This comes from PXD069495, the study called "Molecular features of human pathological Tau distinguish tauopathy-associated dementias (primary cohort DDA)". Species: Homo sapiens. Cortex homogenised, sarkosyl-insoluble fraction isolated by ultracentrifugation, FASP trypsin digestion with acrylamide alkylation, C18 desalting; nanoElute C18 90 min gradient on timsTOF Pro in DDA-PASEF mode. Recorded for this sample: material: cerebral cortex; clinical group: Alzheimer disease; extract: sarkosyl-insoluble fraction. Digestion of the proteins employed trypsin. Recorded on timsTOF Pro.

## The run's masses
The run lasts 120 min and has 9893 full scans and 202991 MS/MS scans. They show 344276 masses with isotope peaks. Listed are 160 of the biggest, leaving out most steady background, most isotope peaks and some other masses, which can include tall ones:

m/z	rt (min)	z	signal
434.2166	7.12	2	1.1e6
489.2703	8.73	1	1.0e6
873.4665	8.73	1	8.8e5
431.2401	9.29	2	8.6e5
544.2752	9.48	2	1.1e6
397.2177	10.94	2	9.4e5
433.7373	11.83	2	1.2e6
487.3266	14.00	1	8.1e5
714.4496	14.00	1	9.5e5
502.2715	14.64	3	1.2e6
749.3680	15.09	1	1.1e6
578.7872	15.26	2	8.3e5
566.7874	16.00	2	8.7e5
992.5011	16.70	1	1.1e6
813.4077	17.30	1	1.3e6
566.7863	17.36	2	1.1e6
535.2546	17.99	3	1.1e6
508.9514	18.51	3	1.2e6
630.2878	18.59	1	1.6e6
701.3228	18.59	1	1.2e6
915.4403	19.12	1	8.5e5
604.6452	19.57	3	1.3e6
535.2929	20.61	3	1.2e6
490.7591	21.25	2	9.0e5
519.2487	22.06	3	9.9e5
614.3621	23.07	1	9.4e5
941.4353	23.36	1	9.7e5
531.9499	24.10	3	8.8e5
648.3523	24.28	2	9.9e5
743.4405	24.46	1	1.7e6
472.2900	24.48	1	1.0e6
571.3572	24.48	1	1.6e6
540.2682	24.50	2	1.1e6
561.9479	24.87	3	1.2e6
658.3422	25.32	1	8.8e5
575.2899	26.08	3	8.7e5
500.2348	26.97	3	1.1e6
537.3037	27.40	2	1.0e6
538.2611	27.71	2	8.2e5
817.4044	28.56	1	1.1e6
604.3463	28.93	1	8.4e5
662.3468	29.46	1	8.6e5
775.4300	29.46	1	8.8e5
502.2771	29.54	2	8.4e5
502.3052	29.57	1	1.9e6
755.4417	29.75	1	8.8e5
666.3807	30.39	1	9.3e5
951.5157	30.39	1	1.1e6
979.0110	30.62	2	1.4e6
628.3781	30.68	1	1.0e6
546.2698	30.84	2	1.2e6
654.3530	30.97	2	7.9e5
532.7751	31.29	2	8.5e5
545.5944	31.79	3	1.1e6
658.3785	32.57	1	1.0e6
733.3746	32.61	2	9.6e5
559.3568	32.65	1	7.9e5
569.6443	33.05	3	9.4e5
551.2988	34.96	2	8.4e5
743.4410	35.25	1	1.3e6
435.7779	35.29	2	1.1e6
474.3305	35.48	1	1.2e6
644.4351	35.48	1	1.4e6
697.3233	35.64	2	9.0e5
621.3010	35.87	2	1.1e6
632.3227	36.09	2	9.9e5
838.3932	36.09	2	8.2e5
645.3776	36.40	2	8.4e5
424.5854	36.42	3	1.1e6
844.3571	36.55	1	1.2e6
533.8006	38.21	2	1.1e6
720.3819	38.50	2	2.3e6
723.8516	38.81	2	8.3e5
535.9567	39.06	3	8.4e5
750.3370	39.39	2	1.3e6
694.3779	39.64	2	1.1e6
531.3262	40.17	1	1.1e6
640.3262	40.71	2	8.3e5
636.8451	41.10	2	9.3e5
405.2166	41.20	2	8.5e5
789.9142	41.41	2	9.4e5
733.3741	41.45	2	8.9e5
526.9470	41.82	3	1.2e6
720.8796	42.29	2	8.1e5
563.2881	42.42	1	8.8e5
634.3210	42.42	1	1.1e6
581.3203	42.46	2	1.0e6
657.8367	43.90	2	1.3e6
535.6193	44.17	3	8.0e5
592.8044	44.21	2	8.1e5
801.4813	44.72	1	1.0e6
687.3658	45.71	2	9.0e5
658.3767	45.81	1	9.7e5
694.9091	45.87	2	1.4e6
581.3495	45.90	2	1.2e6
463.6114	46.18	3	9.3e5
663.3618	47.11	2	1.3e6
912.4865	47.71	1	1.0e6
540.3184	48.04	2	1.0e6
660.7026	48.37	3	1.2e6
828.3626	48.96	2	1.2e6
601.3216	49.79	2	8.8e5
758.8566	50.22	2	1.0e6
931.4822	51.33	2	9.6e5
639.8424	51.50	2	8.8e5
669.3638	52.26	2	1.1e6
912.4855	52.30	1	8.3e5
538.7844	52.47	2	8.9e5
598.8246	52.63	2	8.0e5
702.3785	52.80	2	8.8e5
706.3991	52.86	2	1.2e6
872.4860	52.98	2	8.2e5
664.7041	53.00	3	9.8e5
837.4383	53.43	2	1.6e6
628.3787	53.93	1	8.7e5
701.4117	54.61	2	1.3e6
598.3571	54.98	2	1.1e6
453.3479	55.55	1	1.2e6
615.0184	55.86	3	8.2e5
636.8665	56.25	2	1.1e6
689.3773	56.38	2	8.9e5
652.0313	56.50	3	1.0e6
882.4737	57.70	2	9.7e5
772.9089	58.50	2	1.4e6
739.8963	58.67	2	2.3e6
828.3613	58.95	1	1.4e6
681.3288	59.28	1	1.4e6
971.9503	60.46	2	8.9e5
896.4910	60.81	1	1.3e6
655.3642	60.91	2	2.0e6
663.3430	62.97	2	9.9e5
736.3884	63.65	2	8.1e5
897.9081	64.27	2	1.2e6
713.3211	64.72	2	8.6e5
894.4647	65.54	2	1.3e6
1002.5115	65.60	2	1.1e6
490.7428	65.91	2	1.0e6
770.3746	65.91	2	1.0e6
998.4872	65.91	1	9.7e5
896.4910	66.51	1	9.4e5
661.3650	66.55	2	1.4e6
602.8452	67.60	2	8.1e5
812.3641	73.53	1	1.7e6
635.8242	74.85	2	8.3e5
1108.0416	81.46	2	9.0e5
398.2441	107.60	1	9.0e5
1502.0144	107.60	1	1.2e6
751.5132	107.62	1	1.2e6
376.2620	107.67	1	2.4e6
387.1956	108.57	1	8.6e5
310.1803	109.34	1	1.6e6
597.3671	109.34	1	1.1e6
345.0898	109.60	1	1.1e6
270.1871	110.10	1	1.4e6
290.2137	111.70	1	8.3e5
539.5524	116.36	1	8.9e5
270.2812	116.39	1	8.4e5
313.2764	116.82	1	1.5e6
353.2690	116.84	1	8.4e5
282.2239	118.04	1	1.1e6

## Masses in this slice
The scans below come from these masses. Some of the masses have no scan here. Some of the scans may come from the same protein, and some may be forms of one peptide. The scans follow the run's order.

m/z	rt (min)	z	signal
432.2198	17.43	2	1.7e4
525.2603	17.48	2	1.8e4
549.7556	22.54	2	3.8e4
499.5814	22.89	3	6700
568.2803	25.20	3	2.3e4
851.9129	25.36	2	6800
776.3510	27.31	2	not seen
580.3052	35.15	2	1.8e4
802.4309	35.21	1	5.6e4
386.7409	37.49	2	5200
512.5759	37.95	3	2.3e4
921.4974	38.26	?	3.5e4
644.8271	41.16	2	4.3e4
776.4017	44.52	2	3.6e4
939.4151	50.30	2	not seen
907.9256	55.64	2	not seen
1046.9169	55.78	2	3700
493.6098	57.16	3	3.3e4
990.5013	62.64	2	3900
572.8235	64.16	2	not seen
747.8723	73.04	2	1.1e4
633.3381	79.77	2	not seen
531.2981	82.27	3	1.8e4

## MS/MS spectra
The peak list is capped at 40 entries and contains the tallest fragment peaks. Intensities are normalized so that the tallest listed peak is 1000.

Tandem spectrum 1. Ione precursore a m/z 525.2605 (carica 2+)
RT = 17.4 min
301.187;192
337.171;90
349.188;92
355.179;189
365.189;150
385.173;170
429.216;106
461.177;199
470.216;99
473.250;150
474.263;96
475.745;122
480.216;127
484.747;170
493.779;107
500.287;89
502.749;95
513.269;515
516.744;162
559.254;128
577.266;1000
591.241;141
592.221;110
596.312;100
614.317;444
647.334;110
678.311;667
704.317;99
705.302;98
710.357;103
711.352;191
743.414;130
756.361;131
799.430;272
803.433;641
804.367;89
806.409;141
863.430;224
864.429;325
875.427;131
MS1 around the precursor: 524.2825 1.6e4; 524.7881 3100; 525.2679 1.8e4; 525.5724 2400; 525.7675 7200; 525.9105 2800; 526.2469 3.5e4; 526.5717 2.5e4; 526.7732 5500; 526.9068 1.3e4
Sequence: WGKTPDAM[Oxidation]K (prob. 95%)
Labelled peaks:
301.187;192 = y3-64
337.171;90 = n/a
349.188;92 = n/a
355.179;189 = b3-17
365.189;150 = y3
385.173;170 = int TPDA
429.216;106 = n/a
461.177;199 = n/a
470.216;99 = n/a
473.250;150 = b4
474.263;96 = n/a
475.745;122 = n/a
480.216;127 = y4
484.747;170 = n/a
493.779;107 = n/a
500.287;89 = n/a
502.749;95 = n/a
513.269;515 = y5-64
516.744;162 = prec-17^2+
559.254;128 = y5-18
577.266;1000 = y5
591.241;141 = n/a
592.221;110 = n/a
596.312;100 = n/a
614.317;444 = y6-64
647.334;110 = n/a
678.311;667 = y6
704.317;99 = n/a
705.302;98 = n/a
710.357;103 = n/a
711.352;191 = n/a
743.414;130 = n/a
756.361;131 = b7
799.430;272 = y8-64
803.433;641 = n/a
804.367;89 = n/a
806.409;141 = y7
863.430;224 = y8
864.429;325 = n/a
875.427;131 = n/a

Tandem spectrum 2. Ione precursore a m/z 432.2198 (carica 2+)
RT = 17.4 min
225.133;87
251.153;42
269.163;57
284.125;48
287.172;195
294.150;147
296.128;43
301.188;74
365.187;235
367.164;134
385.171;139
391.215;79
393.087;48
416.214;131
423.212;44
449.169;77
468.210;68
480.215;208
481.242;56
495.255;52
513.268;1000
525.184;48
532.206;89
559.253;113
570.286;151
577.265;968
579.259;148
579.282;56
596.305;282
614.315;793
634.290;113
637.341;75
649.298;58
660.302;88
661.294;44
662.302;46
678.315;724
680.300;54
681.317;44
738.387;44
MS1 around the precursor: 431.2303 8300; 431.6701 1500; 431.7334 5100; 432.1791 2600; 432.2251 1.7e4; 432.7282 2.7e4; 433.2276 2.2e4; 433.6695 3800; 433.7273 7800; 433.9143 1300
Compared with scan 1, this peptide measures about 186.08 Da lighter. Recurring here: that scan's y3, y4, y5 and y6. Shifted by that mass: scan 1's b4 to 287.172 (b3 here), b7 to 570.286 (b6 here).
Sequence: GKTPDAM[Oxidation]K (prob. 99%)
Labelled peaks:
225.133;87 = n/a
251.153;42 = n/a
269.163;57 = b3-18
284.125;48 = int PDA
287.172;195 = b3
294.150;147 = y2
296.128;43 = n/a
301.188;74 = y3-64
365.187;235 = y3
367.164;134 = n/a
385.171;139 = int TPDA
391.215;79 = n/a
393.087;48 = n/a
416.214;131 = y4-64
423.212;44 = prec-18^2+
449.169;77 = n/a
468.210;68 = n/a
480.215;208 = y4
481.242;56 = b5-18
495.255;52 = n/a
513.268;1000 = y5-64
525.184;48 = n/a
532.206;89 = n/a
559.253;113 = y5-18
570.286;151 = b6
577.265;968 = y5
579.259;148 = n/a
579.282;56 = n/a
596.305;282 = n/a
614.315;793 = y6-64
634.290;113 = n/a
637.341;75 = n/a
649.298;58 = n/a
660.302;88 = y6-18
661.294;44 = y6-17
662.302;46 = n/a
678.315;724 = y6
680.300;54 = n/a
681.317;44 = n/a
738.387;44 = n/a

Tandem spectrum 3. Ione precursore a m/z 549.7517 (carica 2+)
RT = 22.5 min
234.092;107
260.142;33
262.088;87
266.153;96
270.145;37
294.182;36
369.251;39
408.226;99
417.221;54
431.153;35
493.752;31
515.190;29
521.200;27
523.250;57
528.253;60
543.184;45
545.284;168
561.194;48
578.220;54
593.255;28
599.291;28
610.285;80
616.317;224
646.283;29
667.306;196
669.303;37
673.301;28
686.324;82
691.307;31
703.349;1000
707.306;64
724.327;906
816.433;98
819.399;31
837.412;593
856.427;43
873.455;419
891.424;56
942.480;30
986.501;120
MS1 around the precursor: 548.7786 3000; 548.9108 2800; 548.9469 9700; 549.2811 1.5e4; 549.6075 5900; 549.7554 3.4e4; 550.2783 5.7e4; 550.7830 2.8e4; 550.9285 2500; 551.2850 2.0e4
Sequence: SC[Propionamide]LGGSDNFK (prob. 99%)
Labelled peaks:
234.092;107 = a2
260.142;33 = n/a
262.088;87 = b2
266.153;96 = n/a
270.145;37 = n/a
294.182;36 = y2
369.251;39 = n/a
408.226;99 = y3
417.221;54 = n/a
431.153;35 = n/a
493.752;31 = n/a
515.190;29 = n/a
521.200;27 = n/a
523.250;57 = y4
528.253;60 = n/a
543.184;45 = n/a
545.284;168 = n/a
561.194;48 = n/a
578.220;54 = n/a
593.255;28 = y5-17
599.291;28 = n/a
610.285;80 = y5
616.317;224 = n/a
646.283;29 = n/a
667.306;196 = y6
669.303;37 = n/a
673.301;28 = n/a
686.324;82 = n/a
691.307;31 = n/a
703.349;1000 = n/a
707.306;64 = y7-17
724.327;906 = y7
816.433;98 = n/a
819.399;31 = y8-18
837.412;593 = y8
856.427;43 = n/a
873.455;419 = n/a
891.424;56 = n/a
942.480;30 = n/a
986.501;120 = n/a

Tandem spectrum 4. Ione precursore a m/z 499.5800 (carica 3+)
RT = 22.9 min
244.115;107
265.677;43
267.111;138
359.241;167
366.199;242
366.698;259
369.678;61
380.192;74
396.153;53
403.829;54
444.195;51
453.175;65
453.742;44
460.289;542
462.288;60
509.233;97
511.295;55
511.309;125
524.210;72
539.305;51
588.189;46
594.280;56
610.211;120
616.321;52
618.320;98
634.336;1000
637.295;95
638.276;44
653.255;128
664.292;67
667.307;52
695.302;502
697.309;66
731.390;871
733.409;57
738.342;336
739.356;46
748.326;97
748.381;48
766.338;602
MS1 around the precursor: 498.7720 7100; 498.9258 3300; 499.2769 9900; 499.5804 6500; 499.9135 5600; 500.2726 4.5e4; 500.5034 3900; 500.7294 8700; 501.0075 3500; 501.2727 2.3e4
Sequence: LEHEEGAPC[Propionamide]TAIR (prob. 99%)
Labelled peaks:
244.115;107 = n/a
265.677;43 = n/a
267.111;138 = int EH
359.241;167 = y3
366.199;242 = y6^2+
366.698;259 = n/a
369.678;61 = n/a
380.192;74 = b3
396.153;53 = int EHE
403.829;54 = n/a
444.195;51 = int APC[Propionamide]T
453.175;65 = int HEEG
453.742;44 = n/a
460.289;542 = y4
462.288;60 = n/a
509.233;97 = b4
511.295;55 = n/a
511.309;125 = n/a
524.210;72 = n/a
539.305;51 = n/a
588.189;46 = n/a
594.280;56 = n/a
610.211;120 = n/a
616.321;52 = y5-18
618.320;98 = n/a
634.336;1000 = y5
637.295;95 = n/a
638.276;44 = b5
653.255;128 = n/a
664.292;67 = n/a
667.307;52 = a6
695.302;502 = b6
697.309;66 = n/a
731.390;871 = y6
733.409;57 = n/a
738.342;336 = a7
739.356;46 = n/a
748.326;97 = b7-18
748.381;48 = n/a
766.338;602 = b7

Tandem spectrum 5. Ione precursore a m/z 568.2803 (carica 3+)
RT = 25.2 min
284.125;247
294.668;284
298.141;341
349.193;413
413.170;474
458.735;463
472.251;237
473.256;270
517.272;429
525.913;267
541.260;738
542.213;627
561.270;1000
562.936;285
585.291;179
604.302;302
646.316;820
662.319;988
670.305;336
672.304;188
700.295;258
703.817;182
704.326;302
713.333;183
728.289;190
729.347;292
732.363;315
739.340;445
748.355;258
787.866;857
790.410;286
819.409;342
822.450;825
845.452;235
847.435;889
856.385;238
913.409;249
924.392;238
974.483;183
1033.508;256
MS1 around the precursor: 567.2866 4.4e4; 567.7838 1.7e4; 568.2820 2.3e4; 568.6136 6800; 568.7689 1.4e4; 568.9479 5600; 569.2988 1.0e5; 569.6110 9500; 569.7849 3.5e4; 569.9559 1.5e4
Sequence: KPAEDEWGKTPDAMK (prob. 99%)
Labelled peaks:
284.125;247 = int PDA
294.668;284 = n/a
298.141;341 = int PAE
349.193;413 = y3
413.170;474 = int PAED
458.735;463 = n/a
472.251;237 = n/a
473.256;270 = n/a
517.272;429 = n/a
525.913;267 = n/a
541.260;738 = b5
542.213;627 = int PAEDE
561.270;1000 = y5
562.936;285 = n/a
585.291;179 = n/a
604.302;302 = n/a
646.316;820 = n/a
662.319;988 = y6
670.305;336 = b6
672.304;188 = n/a
700.295;258 = n/a
703.817;182 = y12^2+
704.326;302 = b13-18^2+
713.333;183 = b13^2+
728.289;190 = int PAEDEW
729.347;292 = n/a
732.363;315 = n/a
739.340;445 = y13^2+
748.355;258 = n/a
787.866;857 = y14^2+
790.410;286 = y7
819.409;342 = n/a
822.450;825 = n/a
845.452;235 = n/a
847.435;889 = y8
856.385;238 = b7
913.409;249 = b8
924.392;238 = n/a
974.483;183 = n/a
1033.508;256 = y9

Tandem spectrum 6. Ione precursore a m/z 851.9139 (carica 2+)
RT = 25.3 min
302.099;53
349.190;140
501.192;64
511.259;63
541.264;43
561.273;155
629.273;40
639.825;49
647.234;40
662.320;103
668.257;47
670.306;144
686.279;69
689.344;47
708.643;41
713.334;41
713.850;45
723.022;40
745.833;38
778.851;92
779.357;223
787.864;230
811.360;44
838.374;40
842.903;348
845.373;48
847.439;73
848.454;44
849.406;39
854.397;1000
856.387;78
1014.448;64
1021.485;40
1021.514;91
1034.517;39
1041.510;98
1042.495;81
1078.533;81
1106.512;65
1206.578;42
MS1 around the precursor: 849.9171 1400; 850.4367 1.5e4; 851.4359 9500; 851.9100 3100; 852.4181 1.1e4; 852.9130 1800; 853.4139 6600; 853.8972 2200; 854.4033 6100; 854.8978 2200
The same neutral mass as scan 5, in a different charge state and at about the same time. Recurring here: that scan's b6, b7, b13^2+, y3, y5, y6, y8 and y14^2+.
Sequence: KPAEDEWGKTPDAMK (prob. 99%)
Labelled peaks:
302.099;53 = n/a
349.190;140 = y3
501.192;64 = n/a
511.259;63 = n/a
541.264;43 = b5
561.273;155 = y5
629.273;40 = n/a
639.825;49 = n/a
647.234;40 = n/a
662.320;103 = y6
668.257;47 = n/a
670.306;144 = b6
686.279;69 = n/a
689.344;47 = n/a
708.643;41 = n/a
713.334;41 = b13^2+
713.850;45 = n/a
723.022;40 = n/a
745.833;38 = n/a
778.851;92 = b14^2+
779.357;223 = y14-17^2+
787.864;230 = y14^2+
811.360;44 = n/a
838.374;40 = b7-18
842.903;348 = prec-18^2+
845.373;48 = n/a
847.439;73 = y8
848.454;44 = n/a
849.406;39 = n/a
854.397;1000 = n/a
856.387;78 = b7
1014.448;64 = n/a
1021.485;40 = n/a
1021.514;91 = n/a
1034.517;39 = n/a
1041.510;98 = b9
1042.495;81 = n/a
1078.533;81 = n/a
1106.512;65 = n/a
1206.578;42 = n/a

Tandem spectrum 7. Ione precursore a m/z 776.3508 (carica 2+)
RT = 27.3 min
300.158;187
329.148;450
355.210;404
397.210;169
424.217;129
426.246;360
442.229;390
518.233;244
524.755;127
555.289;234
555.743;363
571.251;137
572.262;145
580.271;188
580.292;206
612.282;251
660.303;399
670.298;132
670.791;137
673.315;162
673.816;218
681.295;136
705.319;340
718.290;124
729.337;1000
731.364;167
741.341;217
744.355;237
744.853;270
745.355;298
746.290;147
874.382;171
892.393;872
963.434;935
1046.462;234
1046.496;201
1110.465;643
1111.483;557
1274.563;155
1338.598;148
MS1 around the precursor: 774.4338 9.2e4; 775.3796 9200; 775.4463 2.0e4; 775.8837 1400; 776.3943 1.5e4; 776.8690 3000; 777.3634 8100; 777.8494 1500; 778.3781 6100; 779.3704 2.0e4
Sequence: AAADLM[Oxidation]AYC[Propionamide]EAHAK (prob. 99%)
Labelled peaks:
300.158;187 = int ADL
329.148;450 = b4
355.210;404 = y3
397.210;169 = n/a
424.217;129 = b5-18
426.246;360 = y4
442.229;390 = b5
518.233;244 = n/a
524.755;127 = n/a
555.289;234 = y5
555.743;363 = y9^2+
571.251;137 = b6-18
572.262;145 = n/a
580.271;188 = n/a
580.292;206 = n/a
612.282;251 = y10^2+
660.303;399 = b7
670.298;132 = n/a
670.791;137 = n/a
673.315;162 = y12-64^2+
673.816;218 = y12-64^2+ iso1
681.295;136 = n/a
705.319;340 = y12^2+
718.290;124 = n/a
729.337;1000 = y6
731.364;167 = n/a
741.341;217 = n/a
744.355;237 = prec-64^2+
744.853;270 = prec-64^2+ iso1
745.355;298 = prec-64^2+ iso2
746.290;147 = n/a
874.382;171 = y7-18
892.393;872 = y7
963.434;935 = y8
1046.462;234 = n/a
1046.496;201 = n/a
1110.465;643 = y9
1111.483;557 = n/a
1274.563;155 = n/a
1338.598;148 = y11

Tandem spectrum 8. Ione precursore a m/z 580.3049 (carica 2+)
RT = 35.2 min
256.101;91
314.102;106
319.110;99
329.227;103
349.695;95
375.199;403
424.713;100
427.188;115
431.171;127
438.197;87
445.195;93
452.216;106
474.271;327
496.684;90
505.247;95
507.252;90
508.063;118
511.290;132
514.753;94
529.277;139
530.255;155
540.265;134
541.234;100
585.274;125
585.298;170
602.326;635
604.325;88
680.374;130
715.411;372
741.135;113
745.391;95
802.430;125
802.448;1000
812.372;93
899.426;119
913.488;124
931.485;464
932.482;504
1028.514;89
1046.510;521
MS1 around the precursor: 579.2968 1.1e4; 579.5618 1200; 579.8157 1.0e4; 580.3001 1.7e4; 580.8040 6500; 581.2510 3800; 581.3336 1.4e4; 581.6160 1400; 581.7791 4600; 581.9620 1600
Sequence: LDESLQVAER (prob. 99%)
Labelled peaks:
256.101;91 = n/a
314.102;106 = n/a
319.110;99 = n/a
329.227;103 = n/a
349.695;95 = y6-17^2+
375.199;403 = y3
424.713;100 = n/a
427.188;115 = b4-18
431.171;127 = n/a
438.197;87 = n/a
445.195;93 = b4
452.216;106 = n/a
474.271;327 = y4
496.684;90 = n/a
505.247;95 = n/a
507.252;90 = n/a
508.063;118 = n/a
511.290;132 = n/a
514.753;94 = y9-18^2+
529.277;139 = n/a
530.255;155 = n/a
540.265;134 = b5-18
541.234;100 = n/a
585.274;125 = n/a
585.298;170 = y5-17
602.326;635 = y5
604.325;88 = n/a
680.374;130 = n/a
715.411;372 = y6
741.135;113 = n/a
745.391;95 = n/a
802.430;125 = n/a
802.448;1000 = y7
812.372;93 = n/a
899.426;119 = n/a
913.488;124 = n/a
931.485;464 = y8
932.482;504 = y8 iso1
1028.514;89 = y9-18
1046.510;521 = y9

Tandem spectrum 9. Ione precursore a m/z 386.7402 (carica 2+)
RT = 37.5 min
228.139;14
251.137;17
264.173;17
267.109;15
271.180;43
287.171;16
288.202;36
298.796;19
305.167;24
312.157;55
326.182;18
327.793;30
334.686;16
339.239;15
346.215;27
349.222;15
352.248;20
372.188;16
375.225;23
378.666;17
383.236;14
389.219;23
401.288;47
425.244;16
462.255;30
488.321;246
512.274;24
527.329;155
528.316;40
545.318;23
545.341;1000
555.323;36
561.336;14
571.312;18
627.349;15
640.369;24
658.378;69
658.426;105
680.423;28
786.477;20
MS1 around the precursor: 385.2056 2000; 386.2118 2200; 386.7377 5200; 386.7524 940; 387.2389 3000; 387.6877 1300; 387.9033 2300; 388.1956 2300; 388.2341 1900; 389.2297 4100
Sequence: NIGSIIR (prob. 90%) / NIGSLLR (prob. 10%)
The sequence fits with Ile and with Leu.
Labelled peaks, taking the likeliest candidate:
228.139;14 = n/a
251.137;17 = n/a
264.173;17 = y5-18^2+
267.109;15 = n/a
271.180;43 = y2-17
287.171;16 = n/a
288.202;36 = y2
298.796;19 = n/a
305.167;24 = n/a
312.157;55 = n/a
326.182;18 = n/a
327.793;30 = n/a
334.686;16 = n/a
339.239;15 = n/a
346.215;27 = n/a
349.222;15 = n/a
352.248;20 = n/a
372.188;16 = b4
375.225;23 = n/a
378.666;17 = n/a
383.236;14 = n/a
389.219;23 = n/a
401.288;47 = y3
425.244;16 = n/a
462.255;30 = n/a
488.321;246 = y4
512.274;24 = n/a
527.329;155 = y5-18
528.316;40 = y5-17
545.318;23 = n/a
545.341;1000 = y5
555.323;36 = n/a
561.336;14 = n/a
571.312;18 = n/a
627.349;15 = n/a
640.369;24 = n/a
658.378;69 = n/a
658.426;105 = y6
680.423;28 = n/a
786.477;20 = n/a

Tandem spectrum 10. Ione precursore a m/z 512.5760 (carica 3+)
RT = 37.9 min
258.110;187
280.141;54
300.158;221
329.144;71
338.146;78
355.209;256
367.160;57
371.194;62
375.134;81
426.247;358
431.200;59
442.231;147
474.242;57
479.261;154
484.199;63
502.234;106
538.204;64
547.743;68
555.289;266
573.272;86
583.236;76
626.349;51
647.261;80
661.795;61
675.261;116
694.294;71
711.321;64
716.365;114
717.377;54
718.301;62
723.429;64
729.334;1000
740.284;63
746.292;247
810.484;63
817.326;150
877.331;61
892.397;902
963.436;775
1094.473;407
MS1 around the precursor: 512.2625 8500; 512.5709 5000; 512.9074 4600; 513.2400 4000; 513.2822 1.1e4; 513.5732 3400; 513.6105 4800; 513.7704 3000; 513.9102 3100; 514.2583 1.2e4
Against scan 7, this peptide measures about 15.98 Da lighter. Recurring here: scan 7's b4, b5, y3, y4, y5, y6, y7 and y8. Shifted by that mass, divided by the ion's charge: that scan's y9 to 1094.473, y9^2+ to 547.743.
Sequence: AAADLMAYC[Propionamide]EAHAK (prob. 99%)
Labelled peaks:
258.110;187 = int AAD
280.141;54 = int AHA
300.158;221 = int ADL
329.144;71 = b4
338.146;78 = int EAH
355.209;256 = y3
367.160;57 = n/a
371.194;62 = int AADL
375.134;81 = int C[Propionamide]EA
426.247;358 = y4
431.200;59 = n/a
442.231;147 = b5
474.242;57 = n/a
479.261;154 = n/a
484.199;63 = n/a
502.234;106 = n/a
538.204;64 = n/a
547.743;68 = y9^2+
555.289;266 = y5
573.272;86 = b6
583.236;76 = n/a
626.349;51 = n/a
647.261;80 = n/a
661.795;61 = y11^2+
675.261;116 = n/a
694.294;71 = n/a
711.321;64 = y6-18
716.365;114 = n/a
717.377;54 = n/a
718.301;62 = n/a
723.429;64 = n/a
729.334;1000 = y6
740.284;63 = n/a
746.292;247 = n/a
810.484;63 = n/a
817.326;150 = n/a
877.331;61 = n/a
892.397;902 = y7
963.436;775 = y8
1094.473;407 = y9

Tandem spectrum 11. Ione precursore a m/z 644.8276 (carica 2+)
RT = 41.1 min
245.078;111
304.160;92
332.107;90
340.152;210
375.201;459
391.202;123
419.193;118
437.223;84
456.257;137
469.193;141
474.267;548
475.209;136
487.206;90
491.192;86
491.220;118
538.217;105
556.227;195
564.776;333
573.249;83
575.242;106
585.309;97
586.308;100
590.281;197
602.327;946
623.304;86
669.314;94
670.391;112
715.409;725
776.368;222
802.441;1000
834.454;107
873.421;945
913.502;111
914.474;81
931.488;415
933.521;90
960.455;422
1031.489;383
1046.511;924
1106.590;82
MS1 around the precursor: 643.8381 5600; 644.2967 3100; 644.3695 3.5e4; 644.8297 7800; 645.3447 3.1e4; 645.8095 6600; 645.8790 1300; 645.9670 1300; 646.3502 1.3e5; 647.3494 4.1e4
Against scan 8, this peptide measures about 129.05 Da heavier. Shared peaks include scan 8's y3, y4, y5, y6, y7, y8 and y9.
Sequence: ELDESLQVAER (prob. 99%)
Labelled peaks:
245.078;111 = int DE
304.160;92 = y2
332.107;90 = int DES
340.152;210 = b3-18
375.201;459 = y3
391.202;123 = n/a
419.193;118 = n/a
437.223;84 = n/a
456.257;137 = y4-18
469.193;141 = b4-18
474.267;548 = y4
475.209;136 = n/a
487.206;90 = b4
491.192;86 = n/a
491.220;118 = n/a
538.217;105 = n/a
556.227;195 = b5-18
564.776;333 = n/a
573.249;83 = n/a
575.242;106 = n/a
585.309;97 = n/a
586.308;100 = n/a
590.281;197 = n/a
602.327;946 = y5
623.304;86 = n/a
669.314;94 = b6-18
670.391;112 = n/a
715.409;725 = y6
776.368;222 = n/a
802.441;1000 = y7
834.454;107 = n/a
873.421;945 = n/a
913.502;111 = n/a
914.474;81 = n/a
931.488;415 = y8
933.521;90 = n/a
960.455;422 = n/a
1031.489;383 = n/a
1046.511;924 = y9
1106.590;82 = n/a

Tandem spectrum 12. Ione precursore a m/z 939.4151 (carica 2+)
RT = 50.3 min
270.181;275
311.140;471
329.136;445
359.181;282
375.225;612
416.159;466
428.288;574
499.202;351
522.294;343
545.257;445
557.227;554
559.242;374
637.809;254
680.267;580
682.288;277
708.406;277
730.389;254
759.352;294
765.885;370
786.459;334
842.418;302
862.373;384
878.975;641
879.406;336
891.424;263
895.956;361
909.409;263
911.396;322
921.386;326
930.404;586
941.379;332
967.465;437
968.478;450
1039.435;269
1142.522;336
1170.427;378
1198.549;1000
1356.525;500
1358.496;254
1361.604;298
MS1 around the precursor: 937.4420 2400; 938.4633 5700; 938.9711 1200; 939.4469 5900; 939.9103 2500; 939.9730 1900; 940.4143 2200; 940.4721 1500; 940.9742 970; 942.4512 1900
Sequence: GPC[Propionamide]STYGC[Propionamide]GSDSVFEVK (prob. 99%)
Labelled peaks:
270.181;275 = n/a
311.140;471 = n/a
329.136;445 = n/a
359.181;282 = n/a
375.225;612 = y3
416.159;466 = b4
428.288;574 = n/a
499.202;351 = b5-18
522.294;343 = y4
545.257;445 = n/a
557.227;554 = n/a
559.242;374 = n/a
637.809;254 = n/a
680.267;580 = b6
682.288;277 = n/a
708.406;277 = y6
730.389;254 = n/a
759.352;294 = n/a
765.885;370 = n/a
786.459;334 = n/a
842.418;302 = n/a
862.373;384 = y15^2+
878.975;641 = n/a
879.406;336 = n/a
891.424;263 = n/a
895.956;361 = n/a
909.409;263 = n/a
911.396;322 = n/a
921.386;326 = n/a
930.404;586 = prec-18^2+
941.379;332 = n/a
967.465;437 = y9
968.478;450 = n/a
1039.435;269 = n/a
1142.522;336 = n/a
1170.427;378 = b11
1198.549;1000 = y11
1356.525;500 = b13
1358.496;254 = n/a
1361.604;298 = y12

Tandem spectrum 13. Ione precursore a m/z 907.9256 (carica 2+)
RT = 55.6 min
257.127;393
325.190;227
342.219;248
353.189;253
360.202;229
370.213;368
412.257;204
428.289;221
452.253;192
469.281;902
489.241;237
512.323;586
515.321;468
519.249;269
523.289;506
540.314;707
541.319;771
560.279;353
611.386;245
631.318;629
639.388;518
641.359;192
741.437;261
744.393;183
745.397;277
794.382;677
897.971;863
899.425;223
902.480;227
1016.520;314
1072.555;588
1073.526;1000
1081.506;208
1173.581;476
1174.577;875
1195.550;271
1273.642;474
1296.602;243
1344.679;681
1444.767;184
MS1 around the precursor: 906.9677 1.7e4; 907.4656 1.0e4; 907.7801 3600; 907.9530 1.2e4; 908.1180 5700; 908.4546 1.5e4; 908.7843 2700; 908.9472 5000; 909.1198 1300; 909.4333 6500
Sequence: FLEETNC[Propionamide]LYAAEGQR (prob. 99%)
Labelled peaks:
257.127;393 = n/a
325.190;227 = n/a
342.219;248 = n/a
353.189;253 = n/a
360.202;229 = y3
370.213;368 = n/a
412.257;204 = n/a
428.289;221 = n/a
452.253;192 = n/a
469.281;902 = n/a
489.241;237 = y4
512.323;586 = n/a
515.321;468 = n/a
519.249;269 = b4
523.289;506 = n/a
540.314;707 = n/a
541.319;771 = n/a
560.279;353 = y5
611.386;245 = n/a
631.318;629 = y6
639.388;518 = n/a
641.359;192 = n/a
741.437;261 = n/a
744.393;183 = n/a
745.397;277 = n/a
794.382;677 = y7
897.971;863 = n/a
899.425;223 = prec-17^2+
902.480;227 = n/a
1016.520;314 = n/a
1072.555;588 = n/a
1073.526;1000 = n/a
1081.506;208 = y9
1173.581;476 = n/a
1174.577;875 = n/a
1195.550;271 = y10
1273.642;474 = n/a
1296.602;243 = y11
1344.679;681 = n/a
1444.767;184 = n/a

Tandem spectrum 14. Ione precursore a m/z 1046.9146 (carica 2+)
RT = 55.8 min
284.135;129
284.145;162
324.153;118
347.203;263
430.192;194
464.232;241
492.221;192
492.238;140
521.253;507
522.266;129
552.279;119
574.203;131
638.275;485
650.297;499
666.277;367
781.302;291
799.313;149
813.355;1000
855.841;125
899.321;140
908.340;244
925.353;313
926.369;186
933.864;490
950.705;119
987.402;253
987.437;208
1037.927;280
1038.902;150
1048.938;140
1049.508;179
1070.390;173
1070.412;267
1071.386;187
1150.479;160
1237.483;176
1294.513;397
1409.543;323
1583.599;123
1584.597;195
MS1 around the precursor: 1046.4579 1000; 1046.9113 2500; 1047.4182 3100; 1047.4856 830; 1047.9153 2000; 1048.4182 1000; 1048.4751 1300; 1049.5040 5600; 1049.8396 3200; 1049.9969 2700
Sequence: EPPWC[Propionamide]DGSYC[Propionamide]YEC[Propionamide]TAR (prob. 99%)
Labelled peaks:
284.135;129 = n/a
284.145;162 = n/a
324.153;118 = b3
347.203;263 = y3
430.192;194 = n/a
464.232;241 = n/a
492.221;192 = b4-18
492.238;140 = n/a
521.253;507 = y4
522.266;129 = n/a
552.279;119 = n/a
574.203;131 = n/a
638.275;485 = n/a
650.297;499 = y5
666.277;367 = b5-18
781.302;291 = b6-18
799.313;149 = b6
813.355;1000 = y6
855.841;125 = n/a
899.321;140 = n/a
908.340;244 = n/a
925.353;313 = b8-18
926.369;186 = n/a
933.864;490 = y14^2+
950.705;119 = n/a
987.402;253 = y7
987.437;208 = n/a
1037.927;280 = prec-18^2+
1038.902;150 = n/a
1048.938;140 = n/a
1049.508;179 = n/a
1070.390;173 = n/a
1070.412;267 = n/a
1071.386;187 = n/a
1150.479;160 = y8
1237.483;176 = y9
1294.513;397 = y10
1409.543;323 = y11
1583.599;123 = y12
1584.597;195 = y12 iso1

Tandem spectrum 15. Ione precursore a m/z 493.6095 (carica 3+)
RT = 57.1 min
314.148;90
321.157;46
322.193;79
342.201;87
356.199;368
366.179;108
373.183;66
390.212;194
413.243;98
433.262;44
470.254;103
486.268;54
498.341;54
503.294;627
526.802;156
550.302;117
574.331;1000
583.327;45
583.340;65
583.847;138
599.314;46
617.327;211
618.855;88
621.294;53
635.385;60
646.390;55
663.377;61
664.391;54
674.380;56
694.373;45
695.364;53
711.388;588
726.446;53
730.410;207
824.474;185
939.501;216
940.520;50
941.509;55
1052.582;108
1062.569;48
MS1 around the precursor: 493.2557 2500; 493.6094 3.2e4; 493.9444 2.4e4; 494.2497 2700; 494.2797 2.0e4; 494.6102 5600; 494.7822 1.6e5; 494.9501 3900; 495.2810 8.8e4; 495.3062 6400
Sequence: NQALLDLHALGSAR (prob. 99%)
Labelled peaks:
314.148;90 = b3
321.157;46 = n/a
322.193;79 = n/a
342.201;87 = int LLD
356.199;368 = y7^2+
366.179;108 = int DLH
373.183;66 = y4-17
390.212;194 = y4
413.243;98 = int ALLD
433.262;44 = n/a
470.254;103 = y9^2+
486.268;54 = y5-17
498.341;54 = n/a
503.294;627 = y5
526.802;156 = y10^2+
550.302;117 = n/a
574.331;1000 = y6
583.327;45 = n/a
583.340;65 = y11^2+
583.847;138 = n/a
599.314;46 = n/a
617.327;211 = b12^2+
618.855;88 = y12^2+
621.294;53 = n/a
635.385;60 = n/a
646.390;55 = n/a
663.377;61 = n/a
664.391;54 = n/a
674.380;56 = y13-17^2+
694.373;45 = y7-17
695.364;53 = n/a
711.388;588 = y7
726.446;53 = n/a
730.410;207 = n/a
824.474;185 = y8
939.501;216 = y9
940.520;50 = n/a
941.509;55 = n/a
1052.582;108 = y10
1062.569;48 = n/a

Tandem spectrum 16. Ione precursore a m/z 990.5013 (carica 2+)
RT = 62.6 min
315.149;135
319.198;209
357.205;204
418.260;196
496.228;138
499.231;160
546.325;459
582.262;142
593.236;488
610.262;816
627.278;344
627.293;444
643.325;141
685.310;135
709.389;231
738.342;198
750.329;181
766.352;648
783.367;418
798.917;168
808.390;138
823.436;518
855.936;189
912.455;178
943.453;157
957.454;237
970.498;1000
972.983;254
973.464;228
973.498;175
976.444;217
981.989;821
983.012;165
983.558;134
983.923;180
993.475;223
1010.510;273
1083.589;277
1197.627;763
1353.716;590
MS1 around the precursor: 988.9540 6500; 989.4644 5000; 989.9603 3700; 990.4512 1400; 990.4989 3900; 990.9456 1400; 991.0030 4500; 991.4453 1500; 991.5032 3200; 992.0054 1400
Sequence: GVNNNQGVNIFNYQVATK (prob. 99%)
Labelled peaks:
315.149;135 = n/a
319.198;209 = y3
357.205;204 = n/a
418.260;196 = y4
496.228;138 = n/a
499.231;160 = b5
546.325;459 = y5
582.262;142 = n/a
593.236;488 = n/a
610.262;816 = b6-17
627.278;344 = b6
627.293;444 = n/a
643.325;141 = n/a
685.310;135 = n/a
709.389;231 = y6
738.342;198 = n/a
750.329;181 = n/a
766.352;648 = b8-17
783.367;418 = b8
798.917;168 = n/a
808.390;138 = n/a
823.436;518 = y7
855.936;189 = n/a
912.455;178 = y16^2+
943.453;157 = n/a
957.454;237 = n/a
970.498;1000 = y8
972.983;254 = n/a
973.464;228 = n/a
973.498;175 = n/a
976.444;217 = n/a
981.989;821 = prec-17^2+
983.012;165 = n/a
983.558;134 = n/a
983.923;180 = n/a
993.475;223 = b10-17
1010.510;273 = b10
1083.589;277 = y9
1197.627;763 = y10
1353.716;590 = y12

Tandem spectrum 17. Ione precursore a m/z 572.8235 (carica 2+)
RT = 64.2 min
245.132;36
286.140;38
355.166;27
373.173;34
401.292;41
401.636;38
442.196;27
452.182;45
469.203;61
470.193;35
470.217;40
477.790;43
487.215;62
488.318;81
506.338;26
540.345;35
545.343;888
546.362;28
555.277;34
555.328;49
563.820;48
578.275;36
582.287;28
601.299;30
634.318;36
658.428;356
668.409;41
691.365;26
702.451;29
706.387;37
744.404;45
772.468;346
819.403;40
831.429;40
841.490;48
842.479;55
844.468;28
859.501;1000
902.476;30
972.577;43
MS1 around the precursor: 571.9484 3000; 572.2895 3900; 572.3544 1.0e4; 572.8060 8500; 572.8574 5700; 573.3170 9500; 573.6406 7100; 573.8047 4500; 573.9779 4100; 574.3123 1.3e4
Against scan 9, the neutral mass is about 372.17 Da heavier. Recurring here: that scan's y3, y4, y5 and y6.
Sequence: DGISNIGSIIR (prob. 99%)
Labelled peaks:
245.132;36 = n/a
286.140;38 = b3
355.166;27 = b4-18
373.173;34 = b4
401.292;41 = y3
401.636;38 = n/a
442.196;27 = n/a
452.182;45 = n/a
469.203;61 = b5-18
470.193;35 = b5-17
470.217;40 = n/a
477.790;43 = y9-18^2+
487.215;62 = b5
488.318;81 = y4
506.338;26 = n/a
540.345;35 = n/a
545.343;888 = y5
546.362;28 = n/a
555.277;34 = n/a
555.328;49 = n/a
563.820;48 = prec-18^2+
578.275;36 = n/a
582.287;28 = b6-18
601.299;30 = n/a
634.318;36 = n/a
658.428;356 = y6
668.409;41 = n/a
691.365;26 = n/a
702.451;29 = n/a
706.387;37 = n/a
744.404;45 = n/a
772.468;346 = y7
819.403;40 = n/a
831.429;40 = n/a
841.490;48 = y8-18
842.479;55 = y8-17
844.468;28 = n/a
859.501;1000 = y8
902.476;30 = n/a
972.577;43 = y9

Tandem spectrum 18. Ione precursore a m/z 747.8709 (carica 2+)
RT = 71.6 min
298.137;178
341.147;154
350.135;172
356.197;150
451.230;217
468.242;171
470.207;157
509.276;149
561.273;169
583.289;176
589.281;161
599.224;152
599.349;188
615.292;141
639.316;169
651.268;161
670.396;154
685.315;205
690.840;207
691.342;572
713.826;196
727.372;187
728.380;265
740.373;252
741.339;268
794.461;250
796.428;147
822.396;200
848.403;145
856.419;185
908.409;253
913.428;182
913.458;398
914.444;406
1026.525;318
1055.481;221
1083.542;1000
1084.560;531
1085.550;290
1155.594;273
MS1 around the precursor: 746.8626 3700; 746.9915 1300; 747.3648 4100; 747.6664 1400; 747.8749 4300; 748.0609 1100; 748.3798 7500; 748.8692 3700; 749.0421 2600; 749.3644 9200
Sequence: GGPEAGLGEYLFER (prob. 99%)
Labelled peaks:
298.137;178 = int PEA
341.147;154 = b4
350.135;172 = int GEY
356.197;150 = n/a
451.230;217 = y3
468.242;171 = int PEAGL
470.207;157 = n/a
509.276;149 = n/a
561.273;169 = n/a
583.289;176 = n/a
589.281;161 = n/a
599.224;152 = n/a
599.349;188 = n/a
615.292;141 = n/a
639.316;169 = b8
651.268;161 = n/a
670.396;154 = n/a
685.315;205 = n/a
690.840;207 = y12^2+
691.342;572 = n/a
713.826;196 = n/a
727.372;187 = y5
728.380;265 = n/a
740.373;252 = n/a
741.339;268 = n/a
794.461;250 = n/a
796.428;147 = n/a
822.396;200 = n/a
848.403;145 = n/a
856.419;185 = y6
908.409;253 = n/a
913.428;182 = y7
913.458;398 = n/a
914.444;406 = n/a
1026.525;318 = y8
1055.481;221 = n/a
1083.542;1000 = y9
1084.560;531 = n/a
1085.550;290 = n/a
1155.594;273 = n/a

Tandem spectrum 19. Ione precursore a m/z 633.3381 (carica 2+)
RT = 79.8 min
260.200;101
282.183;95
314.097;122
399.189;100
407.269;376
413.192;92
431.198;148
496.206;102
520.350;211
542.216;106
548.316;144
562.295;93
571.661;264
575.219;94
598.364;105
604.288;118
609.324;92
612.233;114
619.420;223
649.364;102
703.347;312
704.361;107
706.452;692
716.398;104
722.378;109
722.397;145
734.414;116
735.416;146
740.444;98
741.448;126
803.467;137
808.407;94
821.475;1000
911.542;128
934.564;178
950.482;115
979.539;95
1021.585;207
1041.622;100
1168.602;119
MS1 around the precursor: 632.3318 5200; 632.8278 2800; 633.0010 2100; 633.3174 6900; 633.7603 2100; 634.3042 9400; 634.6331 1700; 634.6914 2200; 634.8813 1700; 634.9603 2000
Sequence: EDSLDSVLFLK (prob. 99%)
Labelled peaks:
260.200;101 = y2
282.183;95 = n/a
314.097;122 = b3-18
399.189;100 = n/a
407.269;376 = y3
413.192;92 = n/a
431.198;148 = n/a
496.206;102 = n/a
520.350;211 = y4
542.216;106 = b5-18
548.316;144 = n/a
562.295;93 = n/a
571.661;264 = n/a
575.219;94 = n/a
598.364;105 = n/a
604.288;118 = n/a
609.324;92 = n/a
612.233;114 = n/a
619.420;223 = y5
649.364;102 = n/a
703.347;312 = n/a
704.361;107 = n/a
706.452;692 = y6
716.398;104 = n/a
722.378;109 = n/a
722.397;145 = n/a
734.414;116 = n/a
735.416;146 = n/a
740.444;98 = n/a
741.448;126 = n/a
803.467;137 = y7-18
808.407;94 = n/a
821.475;1000 = y7
911.542;128 = n/a
934.564;178 = y8
950.482;115 = n/a
979.539;95 = n/a
1021.585;207 = y9
1041.622;100 = n/a
1168.602;119 = n/a

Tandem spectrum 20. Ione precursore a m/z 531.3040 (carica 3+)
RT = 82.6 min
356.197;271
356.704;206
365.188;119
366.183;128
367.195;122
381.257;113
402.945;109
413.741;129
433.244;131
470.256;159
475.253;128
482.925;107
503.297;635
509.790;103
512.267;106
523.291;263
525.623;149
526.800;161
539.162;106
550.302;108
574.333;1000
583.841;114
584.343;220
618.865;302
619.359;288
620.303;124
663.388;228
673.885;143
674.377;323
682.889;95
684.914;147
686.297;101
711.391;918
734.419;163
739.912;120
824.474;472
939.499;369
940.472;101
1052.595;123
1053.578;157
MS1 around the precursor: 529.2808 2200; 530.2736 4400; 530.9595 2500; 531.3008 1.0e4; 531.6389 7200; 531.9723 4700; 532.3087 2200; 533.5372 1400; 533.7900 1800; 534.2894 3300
Relative to scan 15, this peptide measures about 113.08 Da heavier. Recurring here: scan 15's y6, y7, y8, y9, y9^2+, y10, y10^2+ and y12^2+. Moved by the same mass, divided by the ion's charge: that scan's b12^2+ to 673.885 (b13^2+ here).
Sequence: LNQALLDLHALGSAR (prob. 99%)
Labelled peaks:
356.197;271 = b3
356.704;206 = n/a
365.188;119 = n/a
366.183;128 = n/a
367.195;122 = n/a
381.257;113 = n/a
402.945;109 = n/a
413.741;129 = n/a
433.244;131 = n/a
470.256;159 = y9^2+
475.253;128 = n/a
482.925;107 = n/a
503.297;635 = y5
509.790;103 = b9^2+
512.267;106 = n/a
523.291;263 = b5-17
525.623;149 = prec-17^3+
526.800;161 = y10^2+
539.162;106 = n/a
550.302;108 = n/a
574.333;1000 = y6
583.841;114 = n/a
584.343;220 = n/a
618.865;302 = y12^2+
619.359;288 = n/a
620.303;124 = n/a
663.388;228 = n/a
673.885;143 = b13^2+
674.377;323 = y13-17^2+
682.889;95 = y13^2+
684.914;147 = n/a
686.297;101 = n/a
711.391;918 = y7
734.419;163 = n/a
739.912;120 = y14^2+
824.474;472 = y8
939.499;369 = y9
940.472;101 = n/a
1052.595;123 = y10
1053.578;157 = n/a

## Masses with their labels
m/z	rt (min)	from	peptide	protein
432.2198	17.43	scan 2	GKTPDAM[Oxidation]K	FTL
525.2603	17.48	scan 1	WGKTPDAM[Oxidation]K	FTL
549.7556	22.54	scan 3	SC[Propionamide]LGGSDNFK	PTGES3
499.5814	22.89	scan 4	LEHEEGAPC[Propionamide]TAIR	CDK18 (or a close relative)
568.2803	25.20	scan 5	KPAEDEWGKTPDAMK	FTL
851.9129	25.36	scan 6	KPAEDEWGKTPDAMK	FTL
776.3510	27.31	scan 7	AAADLM[Oxidation]AYC[Propionamide]EAHAK	GNG2
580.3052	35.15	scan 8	LDESLQVAER	CLU
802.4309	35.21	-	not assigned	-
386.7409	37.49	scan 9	NIGSIIR	PLSCR4 (or a close relative)
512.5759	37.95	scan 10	AAADLMAYC[Propionamide]EAHAK	GNG2
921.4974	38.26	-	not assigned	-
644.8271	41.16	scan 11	ELDESLQVAER	CLU
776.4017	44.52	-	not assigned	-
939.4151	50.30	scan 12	GPC[Propionamide]STYGC[Propionamide]GSDSVFEVK	PLSCR4
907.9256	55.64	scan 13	FLEETNC[Propionamide]LYAAEGQR	CUL4A
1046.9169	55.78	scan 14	EPPWC[Propionamide]DGSYC[Propionamide]YEC[Propionamide]TAR	ANKFY1
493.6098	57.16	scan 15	NQALLDLHALGSAR	FTL
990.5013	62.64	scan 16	GVNNNQGVNIFNYQVATK	ANKFY1
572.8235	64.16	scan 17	DGISNIGSIIR	PLSCR4
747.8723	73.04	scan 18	GGPEAGLGEYLFER	FTL
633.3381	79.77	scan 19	EDSLDSVLFLK	CUL4A (or a close relative)
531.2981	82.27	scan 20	LNQALLDLHALGSAR	FTL

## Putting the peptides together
- Scans 1, 2, 5, 6, 15, 18 and 20: 6 peptides of Ferritin light chain (FTL, P02792). These scans cover residues 84-98, 107-121 and 156-169 of its 175 residues.
- Scans 8 and 11: 2 peptides of Clusterin (CLU, P10909). These scans cover residues 326-336 of its 449 residues.
- Scans 9, 12 and 17: 3 peptides of Phospholipid scramblase 4 (PLSCR4, Q9NRQ2). These scans cover residues 248-264 and 267-277 of its 329 residues. 1 of the peptides could also come from a close relative.
- Scans 13 and 19: 2 peptides of Cullin-4A (CUL4A, Q13619). These scans cover residues 123-133 and 235-249 of its 759 residues. 1 of the peptides could also come from a close relative.
- Scans 14 and 16: 2 peptides of Rabankyrin-5 (ANKFY1, Q9P2R3). These scans cover residues 1071-1088 and 1101-1116 of its 1169 residues.